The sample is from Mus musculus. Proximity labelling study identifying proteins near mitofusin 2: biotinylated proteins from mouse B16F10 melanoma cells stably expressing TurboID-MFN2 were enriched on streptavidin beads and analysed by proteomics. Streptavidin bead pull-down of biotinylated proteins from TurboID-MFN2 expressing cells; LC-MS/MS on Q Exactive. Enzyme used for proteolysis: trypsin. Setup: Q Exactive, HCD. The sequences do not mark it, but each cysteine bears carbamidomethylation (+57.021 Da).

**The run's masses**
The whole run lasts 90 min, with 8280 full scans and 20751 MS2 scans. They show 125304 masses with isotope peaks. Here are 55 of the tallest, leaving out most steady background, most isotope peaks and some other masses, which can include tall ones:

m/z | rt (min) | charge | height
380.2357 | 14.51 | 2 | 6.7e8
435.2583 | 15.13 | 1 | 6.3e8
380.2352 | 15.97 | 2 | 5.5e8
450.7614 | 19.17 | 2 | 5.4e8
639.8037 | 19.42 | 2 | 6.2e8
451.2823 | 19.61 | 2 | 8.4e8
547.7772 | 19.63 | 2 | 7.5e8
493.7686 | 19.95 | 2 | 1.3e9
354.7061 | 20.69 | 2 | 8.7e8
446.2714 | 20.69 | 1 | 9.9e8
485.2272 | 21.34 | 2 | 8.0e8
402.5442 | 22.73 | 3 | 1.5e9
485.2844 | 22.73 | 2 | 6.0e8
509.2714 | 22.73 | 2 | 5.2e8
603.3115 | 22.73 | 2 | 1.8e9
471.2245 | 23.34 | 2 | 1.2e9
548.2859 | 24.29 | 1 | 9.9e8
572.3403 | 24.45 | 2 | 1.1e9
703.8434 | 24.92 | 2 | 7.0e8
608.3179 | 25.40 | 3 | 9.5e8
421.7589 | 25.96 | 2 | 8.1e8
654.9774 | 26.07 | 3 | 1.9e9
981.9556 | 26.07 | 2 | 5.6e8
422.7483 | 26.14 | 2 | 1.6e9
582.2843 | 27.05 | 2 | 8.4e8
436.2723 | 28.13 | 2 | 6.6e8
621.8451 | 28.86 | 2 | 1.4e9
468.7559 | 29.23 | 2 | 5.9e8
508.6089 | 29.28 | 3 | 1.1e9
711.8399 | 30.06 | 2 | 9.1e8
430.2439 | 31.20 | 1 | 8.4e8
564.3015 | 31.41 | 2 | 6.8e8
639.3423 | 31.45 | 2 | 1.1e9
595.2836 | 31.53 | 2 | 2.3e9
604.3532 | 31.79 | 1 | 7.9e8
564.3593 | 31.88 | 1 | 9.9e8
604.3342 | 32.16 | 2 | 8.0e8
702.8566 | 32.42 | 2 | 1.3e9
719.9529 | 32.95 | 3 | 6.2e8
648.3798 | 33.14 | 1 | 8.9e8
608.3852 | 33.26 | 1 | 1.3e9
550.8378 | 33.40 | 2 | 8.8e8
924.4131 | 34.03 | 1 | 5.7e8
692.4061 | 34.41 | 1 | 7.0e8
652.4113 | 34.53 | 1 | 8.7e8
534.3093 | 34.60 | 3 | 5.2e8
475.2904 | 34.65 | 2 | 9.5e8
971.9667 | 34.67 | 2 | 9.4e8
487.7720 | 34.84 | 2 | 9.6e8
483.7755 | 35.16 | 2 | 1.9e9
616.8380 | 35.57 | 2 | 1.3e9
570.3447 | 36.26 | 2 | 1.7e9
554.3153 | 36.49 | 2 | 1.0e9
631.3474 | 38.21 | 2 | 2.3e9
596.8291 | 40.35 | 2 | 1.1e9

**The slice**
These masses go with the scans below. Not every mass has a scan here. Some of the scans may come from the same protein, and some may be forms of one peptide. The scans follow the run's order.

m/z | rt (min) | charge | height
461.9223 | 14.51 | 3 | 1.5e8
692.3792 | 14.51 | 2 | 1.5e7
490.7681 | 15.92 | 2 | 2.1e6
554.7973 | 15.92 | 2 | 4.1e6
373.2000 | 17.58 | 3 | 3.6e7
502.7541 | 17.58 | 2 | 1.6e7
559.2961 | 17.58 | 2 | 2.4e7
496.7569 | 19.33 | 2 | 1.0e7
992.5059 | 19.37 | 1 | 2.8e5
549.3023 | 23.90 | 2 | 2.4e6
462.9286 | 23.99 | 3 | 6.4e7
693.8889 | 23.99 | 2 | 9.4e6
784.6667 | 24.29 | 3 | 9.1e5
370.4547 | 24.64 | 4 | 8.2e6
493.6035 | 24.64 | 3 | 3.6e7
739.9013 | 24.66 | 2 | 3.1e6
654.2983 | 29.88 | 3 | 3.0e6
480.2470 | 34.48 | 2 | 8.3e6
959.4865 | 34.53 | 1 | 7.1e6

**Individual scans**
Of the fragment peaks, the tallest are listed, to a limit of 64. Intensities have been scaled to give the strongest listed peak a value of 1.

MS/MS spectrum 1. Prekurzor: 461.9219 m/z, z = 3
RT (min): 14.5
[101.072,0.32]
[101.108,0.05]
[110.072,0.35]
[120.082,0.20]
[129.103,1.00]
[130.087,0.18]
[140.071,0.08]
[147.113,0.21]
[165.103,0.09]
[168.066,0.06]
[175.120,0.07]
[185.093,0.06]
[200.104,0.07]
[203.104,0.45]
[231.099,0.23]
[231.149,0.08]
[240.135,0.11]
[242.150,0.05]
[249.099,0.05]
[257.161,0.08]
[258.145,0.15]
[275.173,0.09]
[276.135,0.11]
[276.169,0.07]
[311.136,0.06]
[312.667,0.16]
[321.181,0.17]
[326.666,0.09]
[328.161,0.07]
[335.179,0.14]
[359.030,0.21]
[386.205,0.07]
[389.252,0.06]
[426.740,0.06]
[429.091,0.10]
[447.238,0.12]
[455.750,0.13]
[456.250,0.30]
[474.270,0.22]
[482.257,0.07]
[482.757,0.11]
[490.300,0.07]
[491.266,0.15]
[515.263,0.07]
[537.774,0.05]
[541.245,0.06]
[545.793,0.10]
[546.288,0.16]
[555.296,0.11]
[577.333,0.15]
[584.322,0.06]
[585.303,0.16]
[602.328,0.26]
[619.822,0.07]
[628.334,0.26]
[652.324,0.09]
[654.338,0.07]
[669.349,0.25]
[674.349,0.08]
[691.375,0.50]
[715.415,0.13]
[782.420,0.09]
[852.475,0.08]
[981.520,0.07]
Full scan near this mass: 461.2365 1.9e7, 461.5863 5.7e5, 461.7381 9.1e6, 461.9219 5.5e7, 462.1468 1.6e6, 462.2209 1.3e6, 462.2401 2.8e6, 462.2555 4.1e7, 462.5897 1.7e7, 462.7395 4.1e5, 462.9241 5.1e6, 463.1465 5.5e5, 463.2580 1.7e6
Peak annotations: 129.103: y1-H2O, 110.072: imm H, 101.072: imm Q, 456.250: precursor-NH3^3+, 628.334: y10^2+, 602.328: y5, 669.349: b5, 474.270: y4, 147.113: y1, 120.082: imm F, 130.087: y1-NH3, 585.303: y5-NH3, 546.288: b9-H2O^2+, 491.266: b8^2+, 258.145: y2-NH3, 335.179: b5^2+, 715.415: y6, 455.750: b7^2+, 447.238: b7-NH3^2+, 482.757: b8-NH3^2+, 276.135: int(FQ), 555.296: b9^2+, 652.324: b5-NH3, 326.666: b5-NH3^2+, 275.173: y2, 257.161: y2-H2O, 852.475: y7, 328.161: int(QAQ), 276.169: b2, 619.822: y10-NH3^2+, 515.263: b4-NH3, 386.205: y3-NH3, 200.104: int(QA), 426.740: y7^2+, 242.150: int(IQ), 101.108: a1
What it could be:
1. KFQQHIQAQQK, probability 0.99
Protein: Serine/threonine-protein kinase TAO1 (Taok1, Q5F2E8)
Further peaks fit a co-eluting peptide: TENSTLTR (2+, m/z 461.24): 175.120: y1, 231.099: b2, 389.252: y3, 490.300: y4, 577.333: y5, 691.375: y6

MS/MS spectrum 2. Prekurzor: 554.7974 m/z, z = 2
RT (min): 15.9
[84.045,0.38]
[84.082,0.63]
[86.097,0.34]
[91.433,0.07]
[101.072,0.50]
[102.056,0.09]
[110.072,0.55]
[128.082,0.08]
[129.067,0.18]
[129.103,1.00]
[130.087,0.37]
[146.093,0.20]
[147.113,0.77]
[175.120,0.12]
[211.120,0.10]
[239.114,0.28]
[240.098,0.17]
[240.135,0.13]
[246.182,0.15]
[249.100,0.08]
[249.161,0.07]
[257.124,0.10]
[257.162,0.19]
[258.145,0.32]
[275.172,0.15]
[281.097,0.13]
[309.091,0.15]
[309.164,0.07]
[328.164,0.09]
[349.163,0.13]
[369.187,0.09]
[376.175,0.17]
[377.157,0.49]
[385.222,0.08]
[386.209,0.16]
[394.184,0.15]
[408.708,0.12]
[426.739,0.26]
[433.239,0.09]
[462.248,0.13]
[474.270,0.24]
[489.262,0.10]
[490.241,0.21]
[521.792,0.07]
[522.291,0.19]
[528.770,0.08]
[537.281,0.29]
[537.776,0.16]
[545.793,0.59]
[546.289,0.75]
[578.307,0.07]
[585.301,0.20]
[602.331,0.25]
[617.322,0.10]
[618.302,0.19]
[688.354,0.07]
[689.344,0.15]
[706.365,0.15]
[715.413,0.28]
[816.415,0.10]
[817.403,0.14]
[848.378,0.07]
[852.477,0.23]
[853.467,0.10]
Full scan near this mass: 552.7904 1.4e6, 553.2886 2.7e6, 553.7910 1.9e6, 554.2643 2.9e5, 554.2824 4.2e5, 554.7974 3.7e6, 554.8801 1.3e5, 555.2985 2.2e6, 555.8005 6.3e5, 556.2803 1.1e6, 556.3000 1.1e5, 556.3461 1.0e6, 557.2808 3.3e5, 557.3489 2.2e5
Relative to scan 1, the neutral mass is about 275.16 Da lighter. Recurring here: that scan's y1, y2, y4, y5, y6, y7 and y7^2+. Shifted by that mass: scan 1's b5 to 394.184 (b3 here).
Peak annotations: 129.103: y1-H2O, 147.113: y1, 546.289: precursor-NH3^2+, 84.082: imm K-NH3, 545.793: precursor-H2O^2+, 110.072: imm H, 101.072: a1, 377.157: b3-NH3, 84.045: imm Q-NH3, 130.087: y1-NH3, 86.097: imm L/I, 258.145: y2-NH3, 239.114: b2-H2O, 715.413: y6, 426.739: y7^2+, 602.331: y5, 474.270: y4, 852.477: y7, 490.241: b4-NH3, 585.301: y5-NH3, 618.302: b5-NH3, 257.162: y2-H2O, 376.175: b3-H2O, 240.098: b2-NH3, 386.209: y3-NH3, 275.172: y2, 394.184: b3, 689.344: b6-NH3, 706.365: b6, 817.403: b7-NH3, 408.708: b7-H2O^2+, 816.415: b7-H2O, 617.322: b5-H2O, 257.124: b2, 489.262: b4-H2O, 328.164: int(QAQ), 385.222: y3-H2O, 309.164: b5-H2O^2+, 688.354: b6-H2O
What it could be:
1. QQHIQAQQK, probability 0.99
Protein: Serine/threonine-protein kinase TAO1 (Taok1, Q5F2E8)

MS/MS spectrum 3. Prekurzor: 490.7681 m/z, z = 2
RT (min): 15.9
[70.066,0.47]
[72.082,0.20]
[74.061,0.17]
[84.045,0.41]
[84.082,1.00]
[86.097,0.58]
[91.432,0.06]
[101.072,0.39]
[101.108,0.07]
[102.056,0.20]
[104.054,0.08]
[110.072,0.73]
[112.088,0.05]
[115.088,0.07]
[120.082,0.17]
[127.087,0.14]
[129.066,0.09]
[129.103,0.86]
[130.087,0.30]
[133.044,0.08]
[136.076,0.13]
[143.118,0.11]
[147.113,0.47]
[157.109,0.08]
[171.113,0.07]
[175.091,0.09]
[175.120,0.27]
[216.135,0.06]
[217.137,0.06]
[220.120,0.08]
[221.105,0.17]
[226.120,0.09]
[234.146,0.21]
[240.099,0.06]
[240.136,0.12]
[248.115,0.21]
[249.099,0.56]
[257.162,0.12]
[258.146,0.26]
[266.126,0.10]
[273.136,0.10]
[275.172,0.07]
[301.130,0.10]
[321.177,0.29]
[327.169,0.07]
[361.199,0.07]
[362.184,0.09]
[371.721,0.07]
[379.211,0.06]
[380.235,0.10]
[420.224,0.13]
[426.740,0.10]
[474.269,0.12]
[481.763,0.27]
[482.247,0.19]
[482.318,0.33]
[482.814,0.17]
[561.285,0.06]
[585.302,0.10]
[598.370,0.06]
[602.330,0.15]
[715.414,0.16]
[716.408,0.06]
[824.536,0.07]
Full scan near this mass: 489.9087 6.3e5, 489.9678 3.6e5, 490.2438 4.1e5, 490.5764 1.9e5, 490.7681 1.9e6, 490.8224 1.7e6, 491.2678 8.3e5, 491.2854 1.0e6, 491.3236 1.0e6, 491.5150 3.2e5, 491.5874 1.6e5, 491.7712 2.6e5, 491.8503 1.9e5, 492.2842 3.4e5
Compared with scan 2, this peptide measures about 128.06 Da lighter. The two peak together, so the shorter may have broken off the longer in the ion source. Shared peaks include that scan's y1, y2, y4, y5, y6 and y7^2+. Shifted by that mass: that scan's b3 to 266.126 (b2 here).
Peak annotations: 84.082: imm K-NH3, 129.103: y1-H2O, 110.072: imm H, 86.097: imm L/I, 249.099: b2-NH3, 147.113: y1, 84.045: imm Q-NH3, 101.072: a1, 130.087: y1-NH3, 481.763: precursor-H2O^2+, 258.146: y2-NH3, 248.115: b2-H2O, 715.414: y6, 602.330: y5, 474.269: y4, 257.162: y2-H2O, 585.302: y5-NH3, 426.740: y7^2+, 266.126: b2, 362.184: b3-NH3, 275.172: y2, 361.199: b3-H2O, 101.108: imm K, 379.211: b3, 561.285: b5-NH3
What it could be:
1. QHIQAQQK, probability 0.99
Protein: Serine/threonine-protein kinase TAO1 (Taok1, Q5F2E8)

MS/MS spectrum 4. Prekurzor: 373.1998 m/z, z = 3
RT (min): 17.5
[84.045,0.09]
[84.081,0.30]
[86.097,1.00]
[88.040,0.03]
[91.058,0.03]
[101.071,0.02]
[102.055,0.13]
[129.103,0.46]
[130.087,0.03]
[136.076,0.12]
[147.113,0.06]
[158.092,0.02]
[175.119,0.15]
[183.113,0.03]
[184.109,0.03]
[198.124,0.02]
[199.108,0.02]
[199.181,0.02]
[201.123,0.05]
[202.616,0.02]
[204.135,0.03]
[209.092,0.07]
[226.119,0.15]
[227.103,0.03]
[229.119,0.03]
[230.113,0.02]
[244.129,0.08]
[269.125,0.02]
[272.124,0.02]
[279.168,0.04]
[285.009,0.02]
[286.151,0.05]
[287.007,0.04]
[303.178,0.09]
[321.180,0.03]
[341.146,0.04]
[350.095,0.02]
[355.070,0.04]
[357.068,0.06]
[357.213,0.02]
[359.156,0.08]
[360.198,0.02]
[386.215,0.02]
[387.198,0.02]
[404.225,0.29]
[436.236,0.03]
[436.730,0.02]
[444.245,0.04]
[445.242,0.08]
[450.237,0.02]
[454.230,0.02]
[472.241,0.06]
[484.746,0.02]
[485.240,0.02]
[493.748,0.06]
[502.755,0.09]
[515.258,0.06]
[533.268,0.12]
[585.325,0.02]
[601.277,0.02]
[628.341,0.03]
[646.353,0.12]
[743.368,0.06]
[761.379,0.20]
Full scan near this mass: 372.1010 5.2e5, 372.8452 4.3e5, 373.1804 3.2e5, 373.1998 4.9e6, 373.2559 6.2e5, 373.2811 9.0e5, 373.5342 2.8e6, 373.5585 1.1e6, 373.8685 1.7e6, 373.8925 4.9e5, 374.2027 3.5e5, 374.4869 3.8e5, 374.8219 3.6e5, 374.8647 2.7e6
Peak annotations: 86.097: imm L/I, 84.081: imm K-NH3, 404.225: y3, 761.379: y6, 175.119: y1, 102.055: imm E, 533.268: y4, 646.353: y5, 303.178: y2, 84.045: imm E-H2O, 502.755: y8^2+, 244.129: int(DK), 445.242: y7^2+, 359.156: int(DKD), 743.368: y6-H2O, 493.748: y8-H2O^2+, 472.241: b4, 515.258: y4-H2O, 286.151: y2-NH3, 201.123: a2, 444.245: a4, 436.236: y7-H2O^2+, 628.341: y5-H2O, 88.040: imm D, 229.119: b2, 585.325: b5, 436.730: y7-NH3^2+, 454.230: b4-H2O, 158.092: y1-NH3, 387.198: y3-NH3, 230.113: int(TQ), 101.071: imm Q, 386.215: y3-H2O, 357.213: b3, 202.616: y3^2+
What it could be:
1. LDKDLETQR, probability 0.99
Protein: Serine/threonine-protein kinase TAO1 (Taok1, Q5F2E8)

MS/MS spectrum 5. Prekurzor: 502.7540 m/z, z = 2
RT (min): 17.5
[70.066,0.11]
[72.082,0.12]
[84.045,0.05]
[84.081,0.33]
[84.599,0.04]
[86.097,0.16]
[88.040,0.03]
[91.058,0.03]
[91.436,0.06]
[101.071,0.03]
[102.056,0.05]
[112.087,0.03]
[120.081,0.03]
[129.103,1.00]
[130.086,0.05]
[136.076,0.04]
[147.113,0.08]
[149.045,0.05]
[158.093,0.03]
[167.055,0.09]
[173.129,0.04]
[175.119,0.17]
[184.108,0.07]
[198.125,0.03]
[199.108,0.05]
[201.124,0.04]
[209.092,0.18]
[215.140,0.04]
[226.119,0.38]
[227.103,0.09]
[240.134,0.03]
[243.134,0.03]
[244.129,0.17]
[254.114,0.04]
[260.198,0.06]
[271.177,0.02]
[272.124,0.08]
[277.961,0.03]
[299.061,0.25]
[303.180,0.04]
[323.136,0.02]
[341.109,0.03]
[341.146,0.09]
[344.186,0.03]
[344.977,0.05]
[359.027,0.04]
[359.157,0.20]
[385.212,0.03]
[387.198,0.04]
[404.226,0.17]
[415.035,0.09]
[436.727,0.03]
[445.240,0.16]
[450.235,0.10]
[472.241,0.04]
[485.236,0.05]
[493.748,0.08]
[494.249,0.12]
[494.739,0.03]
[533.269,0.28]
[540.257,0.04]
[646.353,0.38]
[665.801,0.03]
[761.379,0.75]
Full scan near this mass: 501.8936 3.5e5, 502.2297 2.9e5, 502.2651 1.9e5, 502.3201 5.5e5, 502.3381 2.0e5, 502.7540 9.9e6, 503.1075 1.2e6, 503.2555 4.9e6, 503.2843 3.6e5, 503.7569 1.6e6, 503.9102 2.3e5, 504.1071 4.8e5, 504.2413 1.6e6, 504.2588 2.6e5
Relative to scan 4, the neutral mass is about 113.08 Da lighter. The two peak together, so the shorter may have broken off the longer in the ion source. Shared peaks include that scan's y1, y2, y3, y4, y5, y6 and y7^2+. Shifted by that mass: that scan's b3 to 244.129 (b2 here), b4 to 359.157 (b3 here), b5 to 472.241 (b4 here).
Peak annotations: 761.379: y6, 646.353: y5, 226.119: b2-H2O, 84.081: imm K-NH3, 533.269: y4, 359.157: b3, 404.226: y3, 244.129: b2, 175.119: y1, 445.240: y7^2+, 86.097: imm L/I, 341.146: b3-H2O, 227.103: b2-NH3, 493.748: precursor-H2O^2+, 84.045: imm E-H2O, 102.056: imm E, 387.198: y3-NH3, 303.180: y2, 472.241: b4, 215.140: int(LE-CO), 101.071: imm Q, 158.093: y1-NH3, 88.040: a1, 436.727: y7-NH3^2+, 243.134: int(LE), 112.087: imm R-NH3
What it could be:
1. DKDLETQR, probability 0.99
Protein: Serine/threonine-protein kinase TAO1 (Taok1, Q5F2E8)

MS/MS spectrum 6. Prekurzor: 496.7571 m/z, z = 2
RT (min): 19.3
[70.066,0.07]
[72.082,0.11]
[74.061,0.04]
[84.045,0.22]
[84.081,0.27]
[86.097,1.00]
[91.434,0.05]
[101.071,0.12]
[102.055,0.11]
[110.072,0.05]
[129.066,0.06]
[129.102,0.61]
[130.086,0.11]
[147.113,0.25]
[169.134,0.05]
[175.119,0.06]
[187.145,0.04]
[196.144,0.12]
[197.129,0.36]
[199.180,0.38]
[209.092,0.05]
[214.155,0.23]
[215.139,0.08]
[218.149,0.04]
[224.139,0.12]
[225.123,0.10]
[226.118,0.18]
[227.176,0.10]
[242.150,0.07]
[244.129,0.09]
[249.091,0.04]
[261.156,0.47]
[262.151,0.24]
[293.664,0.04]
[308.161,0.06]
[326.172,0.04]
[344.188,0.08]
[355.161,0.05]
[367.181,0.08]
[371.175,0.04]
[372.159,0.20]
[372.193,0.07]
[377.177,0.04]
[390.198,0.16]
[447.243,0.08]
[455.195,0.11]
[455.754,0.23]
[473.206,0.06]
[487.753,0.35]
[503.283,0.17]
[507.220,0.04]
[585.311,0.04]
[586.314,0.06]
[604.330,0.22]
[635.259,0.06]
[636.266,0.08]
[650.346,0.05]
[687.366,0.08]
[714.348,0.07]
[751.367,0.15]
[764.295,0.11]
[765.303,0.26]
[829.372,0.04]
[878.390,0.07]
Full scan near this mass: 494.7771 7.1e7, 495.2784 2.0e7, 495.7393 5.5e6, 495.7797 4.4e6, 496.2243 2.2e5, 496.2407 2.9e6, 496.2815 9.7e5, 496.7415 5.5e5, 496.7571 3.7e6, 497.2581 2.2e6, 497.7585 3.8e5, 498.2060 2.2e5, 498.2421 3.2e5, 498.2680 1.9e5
Peak annotations: 86.097: imm L/I, 129.102: y1-H2O, 261.156: y2, 197.129: int(TL-H2O), 487.753: precursor-H2O^2+, 84.081: imm K-NH3, 147.113: y1, 214.155: a2, 84.045: imm E-H2O, 604.330: y5, 372.159: b3-NH3, 503.283: y4, 390.198: y3, 751.367: y6, 224.139: b2-H2O, 101.071: a1, 130.086: y1-NH3, 102.055: imm E, 225.123: b2-NH3, 244.129: y2-NH3, 215.139: int(TL), 367.181: y6-H2O^2+, 687.366: y6-CH4SO, 714.348: b6-H2O, 242.150: b2, 586.314: y5-H2O, 473.206: b4-NH3, 371.175: b3-H2O, 74.061: imm T, 585.311: b5-H2O, 249.091: int(M(ox)T), 829.372: b7-NH3, 293.664: y5-H2O^2+, 187.145: int(TL-CO)
What it could be:
1. QLM(ox)TLENK, probability 0.99
Protein: Serine/threonine-protein kinase TAO1 (Taok1, Q5F2E8)

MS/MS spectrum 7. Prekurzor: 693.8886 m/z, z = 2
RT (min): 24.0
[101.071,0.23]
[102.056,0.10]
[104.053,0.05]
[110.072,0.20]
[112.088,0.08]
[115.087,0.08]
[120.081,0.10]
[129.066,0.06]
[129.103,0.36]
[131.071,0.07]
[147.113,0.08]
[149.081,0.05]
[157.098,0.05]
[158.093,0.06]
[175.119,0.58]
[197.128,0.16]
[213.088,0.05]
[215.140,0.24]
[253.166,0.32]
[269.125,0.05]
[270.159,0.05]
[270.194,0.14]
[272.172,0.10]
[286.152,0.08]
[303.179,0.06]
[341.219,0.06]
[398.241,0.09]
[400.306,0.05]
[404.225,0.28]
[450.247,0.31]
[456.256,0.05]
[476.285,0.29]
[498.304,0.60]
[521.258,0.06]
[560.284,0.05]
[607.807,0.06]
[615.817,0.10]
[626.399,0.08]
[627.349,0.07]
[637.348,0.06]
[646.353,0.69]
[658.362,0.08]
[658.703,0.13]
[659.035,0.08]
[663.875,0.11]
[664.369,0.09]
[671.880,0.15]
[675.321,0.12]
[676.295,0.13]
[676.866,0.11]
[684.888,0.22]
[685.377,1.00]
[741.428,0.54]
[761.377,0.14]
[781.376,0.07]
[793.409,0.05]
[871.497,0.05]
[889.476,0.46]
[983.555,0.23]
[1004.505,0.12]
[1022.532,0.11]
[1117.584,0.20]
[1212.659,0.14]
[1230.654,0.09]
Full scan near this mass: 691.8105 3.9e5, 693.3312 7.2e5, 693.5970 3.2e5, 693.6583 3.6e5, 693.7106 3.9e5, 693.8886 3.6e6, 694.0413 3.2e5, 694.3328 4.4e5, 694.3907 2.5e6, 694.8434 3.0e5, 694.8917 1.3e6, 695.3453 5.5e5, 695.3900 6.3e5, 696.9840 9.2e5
Relative to scan 4, the neutral mass is about 269.19 Da heavier. Recurring here: scan 4's y1, y2, y3, y5 and y6. Shifted by that mass, divided by the ion's charge: scan 4's b2 to 498.304 (b4 here), b3 to 626.399 (b5 here), b4 to 741.428 (b6 here), y8^2+ to 637.348 (y10^2+ here).
Peak annotations: 685.377: precursor-NH3^2+, 646.353: y5, 498.304: b4, 175.119: y1, 741.428: b6, 889.476: y7, 253.166: b2-NH3, 404.225: y3, 101.071: imm Q, 983.555: b8, 684.888: precursor-H2O^2+, 1117.584: y9, 270.194: b2, 761.377: y6, 1212.659: b10, 1004.505: y8, 102.056: imm E, 112.088: imm R-NH3, 286.152: y2-NH3, 626.399: b5, 158.093: y1-NH3, 303.179: y2, 637.348: y10^2+
What it could be:
1. LRLDKDLETQR, probability 0.99
Protein: Serine/threonine-protein kinase TAO1 (Taok1, Q5F2E8)

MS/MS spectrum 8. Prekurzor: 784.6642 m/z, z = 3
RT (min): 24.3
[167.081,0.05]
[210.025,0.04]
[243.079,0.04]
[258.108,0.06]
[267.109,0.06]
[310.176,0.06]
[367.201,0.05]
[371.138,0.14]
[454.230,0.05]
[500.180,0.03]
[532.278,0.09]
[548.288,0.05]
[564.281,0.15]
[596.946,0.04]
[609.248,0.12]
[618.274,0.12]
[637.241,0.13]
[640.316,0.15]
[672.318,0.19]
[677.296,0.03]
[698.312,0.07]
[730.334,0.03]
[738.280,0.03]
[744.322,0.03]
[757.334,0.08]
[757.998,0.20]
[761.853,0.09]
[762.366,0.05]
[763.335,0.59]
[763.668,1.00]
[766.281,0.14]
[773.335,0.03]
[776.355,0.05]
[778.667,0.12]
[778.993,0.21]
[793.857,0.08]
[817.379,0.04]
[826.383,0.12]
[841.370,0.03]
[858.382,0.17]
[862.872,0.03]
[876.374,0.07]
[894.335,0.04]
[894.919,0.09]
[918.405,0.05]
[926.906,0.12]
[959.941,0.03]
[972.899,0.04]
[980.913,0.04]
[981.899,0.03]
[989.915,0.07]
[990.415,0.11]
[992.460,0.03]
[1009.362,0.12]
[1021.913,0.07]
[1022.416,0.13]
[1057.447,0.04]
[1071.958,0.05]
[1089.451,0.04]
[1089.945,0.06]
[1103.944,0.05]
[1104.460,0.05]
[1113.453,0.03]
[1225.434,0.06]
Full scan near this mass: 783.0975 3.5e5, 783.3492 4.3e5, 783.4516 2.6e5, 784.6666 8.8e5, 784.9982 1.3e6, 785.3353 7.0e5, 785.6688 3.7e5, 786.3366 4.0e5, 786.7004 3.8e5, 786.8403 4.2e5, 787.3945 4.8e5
Peak annotations: 763.668: precursor-CH4SO^3+ isotope, 763.335: precursor-CH4SO^3+, 778.993: precursor-NH3^3+, 672.318: y11^2+, 858.382: y7, 564.281: y9^2+, 640.316: y11-CH4SO^2+, 766.281: b6, 371.138: b3, 1022.416: b17^2+ isotope, 637.241: b5, 609.248: a5, 926.906: y15^2+, 778.667: precursor-H2O^3+, 1009.362: b8, 532.278: y9-CH4SO^2+, 793.857: y13^2+, 876.374: b14^2+, 1021.913: b17^2+, 310.176: y2, 1225.434: b10, 367.201: y3, 918.405: y15-NH3^2+, 454.230: y4, 243.079: b2, 894.335: b7, 500.180: b4
What it could be:
1. (pyro)-QMQEHEQDSELREQM(ox)SGYK, probability 0.99
Protein: Serine/threonine-protein kinase TAO1 (Taok1, Q5F2E8)

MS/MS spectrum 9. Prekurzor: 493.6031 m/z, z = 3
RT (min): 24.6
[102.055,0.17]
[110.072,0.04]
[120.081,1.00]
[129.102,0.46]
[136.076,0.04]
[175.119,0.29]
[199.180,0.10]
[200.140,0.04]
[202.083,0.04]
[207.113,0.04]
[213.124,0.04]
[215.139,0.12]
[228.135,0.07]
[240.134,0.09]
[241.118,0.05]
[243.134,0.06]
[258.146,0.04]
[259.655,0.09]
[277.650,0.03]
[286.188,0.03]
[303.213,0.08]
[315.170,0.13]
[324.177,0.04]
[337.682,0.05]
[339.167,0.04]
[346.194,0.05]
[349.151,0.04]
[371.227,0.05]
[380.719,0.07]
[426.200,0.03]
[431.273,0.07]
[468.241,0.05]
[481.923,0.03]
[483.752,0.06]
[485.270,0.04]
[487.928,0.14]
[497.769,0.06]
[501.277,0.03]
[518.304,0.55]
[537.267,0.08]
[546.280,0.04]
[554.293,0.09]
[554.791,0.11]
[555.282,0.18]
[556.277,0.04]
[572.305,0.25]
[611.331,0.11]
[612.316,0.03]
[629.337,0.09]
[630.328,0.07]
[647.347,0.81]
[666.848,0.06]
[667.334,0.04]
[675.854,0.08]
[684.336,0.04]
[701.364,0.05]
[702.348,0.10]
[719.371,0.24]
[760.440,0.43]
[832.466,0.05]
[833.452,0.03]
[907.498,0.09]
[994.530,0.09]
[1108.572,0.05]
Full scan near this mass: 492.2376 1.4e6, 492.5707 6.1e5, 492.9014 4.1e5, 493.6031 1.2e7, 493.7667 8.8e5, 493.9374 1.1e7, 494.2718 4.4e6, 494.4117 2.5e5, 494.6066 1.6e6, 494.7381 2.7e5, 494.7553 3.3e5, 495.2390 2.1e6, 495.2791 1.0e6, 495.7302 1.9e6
Peak annotations: 120.081: imm F, 647.347: y5, 518.304: y4, 175.119: y1, 572.305: b5, 719.371: b6, 555.282: b5-NH3, 102.055: imm E, 487.928: precursor-NH3^3+, 315.170: y5-H2O^2+, 215.139: int(EL-CO), 554.791: y9^2+, 611.331: y10^2+, 702.348: b6-NH3, 259.655: y4^2+, 907.498: y7, 554.293: b5-H2O, 629.337: y5-H2O, 240.134: b2-H2O, 994.530: y8, 675.854: y11^2+, 303.213: y2, 431.273: y3, 380.719: y6^2+, 228.135: int(LN), 243.134: int(EL), 497.769: y8^2+, 666.848: y11-H2O^2+, 371.227: b3, 241.118: b2-NH3, 701.364: b6-H2O, 468.241: b4-NH3, 1108.572: y9, 324.177: y5^2+, 202.083: int(NS), 546.280: y9-NH3^2+, 667.334: y11-NH3^2+, 349.151: int(NSF), 485.270: b4, 258.146: b2, 200.140: int(LN-CO), 501.277: y4-NH3, 286.188: y2-NH3, 277.650: b5-H2O^2+
What it could be:
1. KELNSFLESQKR, probability 0.99
Protein: Serine/threonine-protein kinase TAO1 (Taok1, Q5F2E8)

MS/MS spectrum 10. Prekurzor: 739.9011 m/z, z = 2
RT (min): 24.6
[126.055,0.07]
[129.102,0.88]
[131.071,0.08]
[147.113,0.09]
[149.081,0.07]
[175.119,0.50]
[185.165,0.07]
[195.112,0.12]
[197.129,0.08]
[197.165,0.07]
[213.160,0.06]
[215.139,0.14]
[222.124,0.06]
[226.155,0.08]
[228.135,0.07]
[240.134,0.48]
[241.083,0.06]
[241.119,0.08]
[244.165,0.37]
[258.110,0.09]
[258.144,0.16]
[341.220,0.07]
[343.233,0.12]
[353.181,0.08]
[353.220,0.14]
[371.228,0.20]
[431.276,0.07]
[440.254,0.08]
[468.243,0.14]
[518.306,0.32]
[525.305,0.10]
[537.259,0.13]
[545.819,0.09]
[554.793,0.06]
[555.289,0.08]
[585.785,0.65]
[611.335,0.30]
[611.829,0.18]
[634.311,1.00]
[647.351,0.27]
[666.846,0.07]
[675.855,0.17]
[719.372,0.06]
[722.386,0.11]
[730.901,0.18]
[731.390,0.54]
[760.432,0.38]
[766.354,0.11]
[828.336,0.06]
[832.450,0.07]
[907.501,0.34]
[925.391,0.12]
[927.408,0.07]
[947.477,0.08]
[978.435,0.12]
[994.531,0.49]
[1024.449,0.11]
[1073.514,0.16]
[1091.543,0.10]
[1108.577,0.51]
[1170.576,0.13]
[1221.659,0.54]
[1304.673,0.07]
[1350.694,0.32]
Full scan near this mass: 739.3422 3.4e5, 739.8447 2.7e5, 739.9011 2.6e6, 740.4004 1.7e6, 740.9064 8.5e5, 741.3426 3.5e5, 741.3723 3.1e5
Same neutral mass as scan 9, at another charge and at about the same time. The peaks in common include scan 9's y4, y5, y7, y8, y9, y9^2+, y10^2+ and y11^2+.
Peak annotations: 1221.659: y10, 731.390: precursor-NH3^2+, 1108.577: y9, 175.119: y1, 994.531: y8, 240.134: b2-H2O, 760.432: y6, 907.501: y7, 518.306: y4, 1350.694: y11, 611.335: y10^2+, 647.351: y5, 371.228: b3, 730.901: precursor-H2O^2+, 675.855: y11^2+, 258.144: b2, 468.243: b4-NH3, 353.220: b3-H2O, 343.233: a3, 1091.543: y9-NH3, 241.119: b2-NH3, 666.846: y11-H2O^2+, 1304.673: b11, 832.450: b7, 228.135: int(LN), 431.276: y3, 554.793: y9^2+, 719.372: b6
What it could be:
1. KELNSFLESQKR, probability 0.99
Protein: Serine/threonine-protein kinase TAO1 (Taok1, Q5F2E8)

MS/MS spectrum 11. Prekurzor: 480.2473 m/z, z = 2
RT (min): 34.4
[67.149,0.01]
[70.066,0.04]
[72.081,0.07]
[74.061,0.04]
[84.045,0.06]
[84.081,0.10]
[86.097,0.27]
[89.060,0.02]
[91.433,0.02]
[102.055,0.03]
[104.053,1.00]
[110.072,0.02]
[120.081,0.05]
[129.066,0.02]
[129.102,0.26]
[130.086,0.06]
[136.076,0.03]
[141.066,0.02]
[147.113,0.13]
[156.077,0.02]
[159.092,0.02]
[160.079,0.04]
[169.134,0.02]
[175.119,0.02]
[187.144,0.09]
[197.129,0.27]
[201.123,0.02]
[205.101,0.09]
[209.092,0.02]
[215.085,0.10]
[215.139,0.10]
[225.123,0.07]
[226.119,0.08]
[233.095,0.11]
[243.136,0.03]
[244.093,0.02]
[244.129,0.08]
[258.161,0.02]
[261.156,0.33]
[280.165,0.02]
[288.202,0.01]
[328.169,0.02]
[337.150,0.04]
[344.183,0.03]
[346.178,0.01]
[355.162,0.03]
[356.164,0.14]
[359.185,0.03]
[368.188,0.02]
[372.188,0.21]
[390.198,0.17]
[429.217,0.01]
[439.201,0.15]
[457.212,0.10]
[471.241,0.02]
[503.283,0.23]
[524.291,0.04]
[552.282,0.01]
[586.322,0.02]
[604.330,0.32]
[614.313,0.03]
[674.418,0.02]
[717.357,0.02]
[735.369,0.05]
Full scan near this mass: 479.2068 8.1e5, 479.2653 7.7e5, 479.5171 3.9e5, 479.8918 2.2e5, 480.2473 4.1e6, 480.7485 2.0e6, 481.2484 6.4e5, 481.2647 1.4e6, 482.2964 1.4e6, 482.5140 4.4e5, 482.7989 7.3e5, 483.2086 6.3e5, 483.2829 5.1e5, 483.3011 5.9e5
Relative to scan 6, the neutral mass is about 33.02 Da lighter. Recurring here: that scan's y1, y2, y3, y4 and y5.
Peak annotations: 104.053: imm M, 261.156: y2, 604.330: y5, 86.097: imm L/I, 197.129: a2, 129.102: y1-H2O, 503.283: y4, 372.188: y3-H2O, 390.198: y3, 439.201: b4-H2O, 356.164: b3, 147.113: y1, 233.095: int(MT), 84.081: imm K-NH3, 457.212: b4, 215.085: int(MT-H2O), 215.139: int(TL), 187.144: int(TL-CO), 205.101: int(MT-CO), 244.129: y2-NH3, 225.123: b2, 130.086: y1-NH3, 84.045: a1, 735.369: y6, 74.061: imm T, 359.185: y6-H2O^2+, 243.136: int(LE), 344.183: int(TLE), 102.055: imm E, 328.169: a3, 586.322: y5-H2O, 717.357: y6-H2O, 244.093: int(EN), 471.241: precursor-H2O^2+, 368.188: y6^2+, 552.282: b5-H2O, 429.217: a4, 346.178: int(LMT)
What it could be:
1. (pyro)-QLMTLENK, probability 0.99
Protein: Serine/threonine-protein kinase TAO1 (Taok1, Q5F2E8)

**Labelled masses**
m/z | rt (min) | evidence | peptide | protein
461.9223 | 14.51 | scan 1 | KFQQHIQAQQK | Taok1
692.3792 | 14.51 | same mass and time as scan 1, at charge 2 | KFQQHIQAQQK | Taok1
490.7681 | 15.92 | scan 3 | QHIQAQQK | Taok1
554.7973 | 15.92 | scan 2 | QQHIQAQQK | Taok1
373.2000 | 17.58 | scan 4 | LDKDLETQR | Taok1
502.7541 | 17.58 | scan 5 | DKDLETQR | Taok1
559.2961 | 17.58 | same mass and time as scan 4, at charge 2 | LDKDLETQR | Taok1
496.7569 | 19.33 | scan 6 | QLM(ox)TLENK | Taok1
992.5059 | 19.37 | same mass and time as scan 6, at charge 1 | QLM(ox)TLENK | Taok1
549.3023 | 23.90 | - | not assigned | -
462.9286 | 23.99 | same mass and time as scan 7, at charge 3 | LRLDKDLETQR | Taok1
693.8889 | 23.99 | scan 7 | LRLDKDLETQR | Taok1
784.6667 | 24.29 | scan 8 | (pyro)-QMQEHEQDSELREQM(ox)SGYK | Taok1
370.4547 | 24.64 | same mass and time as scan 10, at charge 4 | KELNSFLESQKR | Taok1
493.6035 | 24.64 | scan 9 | KELNSFLESQKR | Taok1
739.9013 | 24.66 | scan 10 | KELNSFLESQKR | Taok1
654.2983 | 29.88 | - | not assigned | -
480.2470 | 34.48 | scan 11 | (pyro)-QLMTLENK | Taok1
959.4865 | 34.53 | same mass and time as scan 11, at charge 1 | (pyro)-QLMTLENK | Taok1

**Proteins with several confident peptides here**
- Scans 1, 2, 3, 4, 5, 6, 7, 8, 9, 10 and 11: 9 peptides of Serine/threonine-protein kinase TAO1 (Taok1, Q5F2E8). These scans cover residues 450-468, 477-484, 494-504 and 535-557 of its 1001 residues.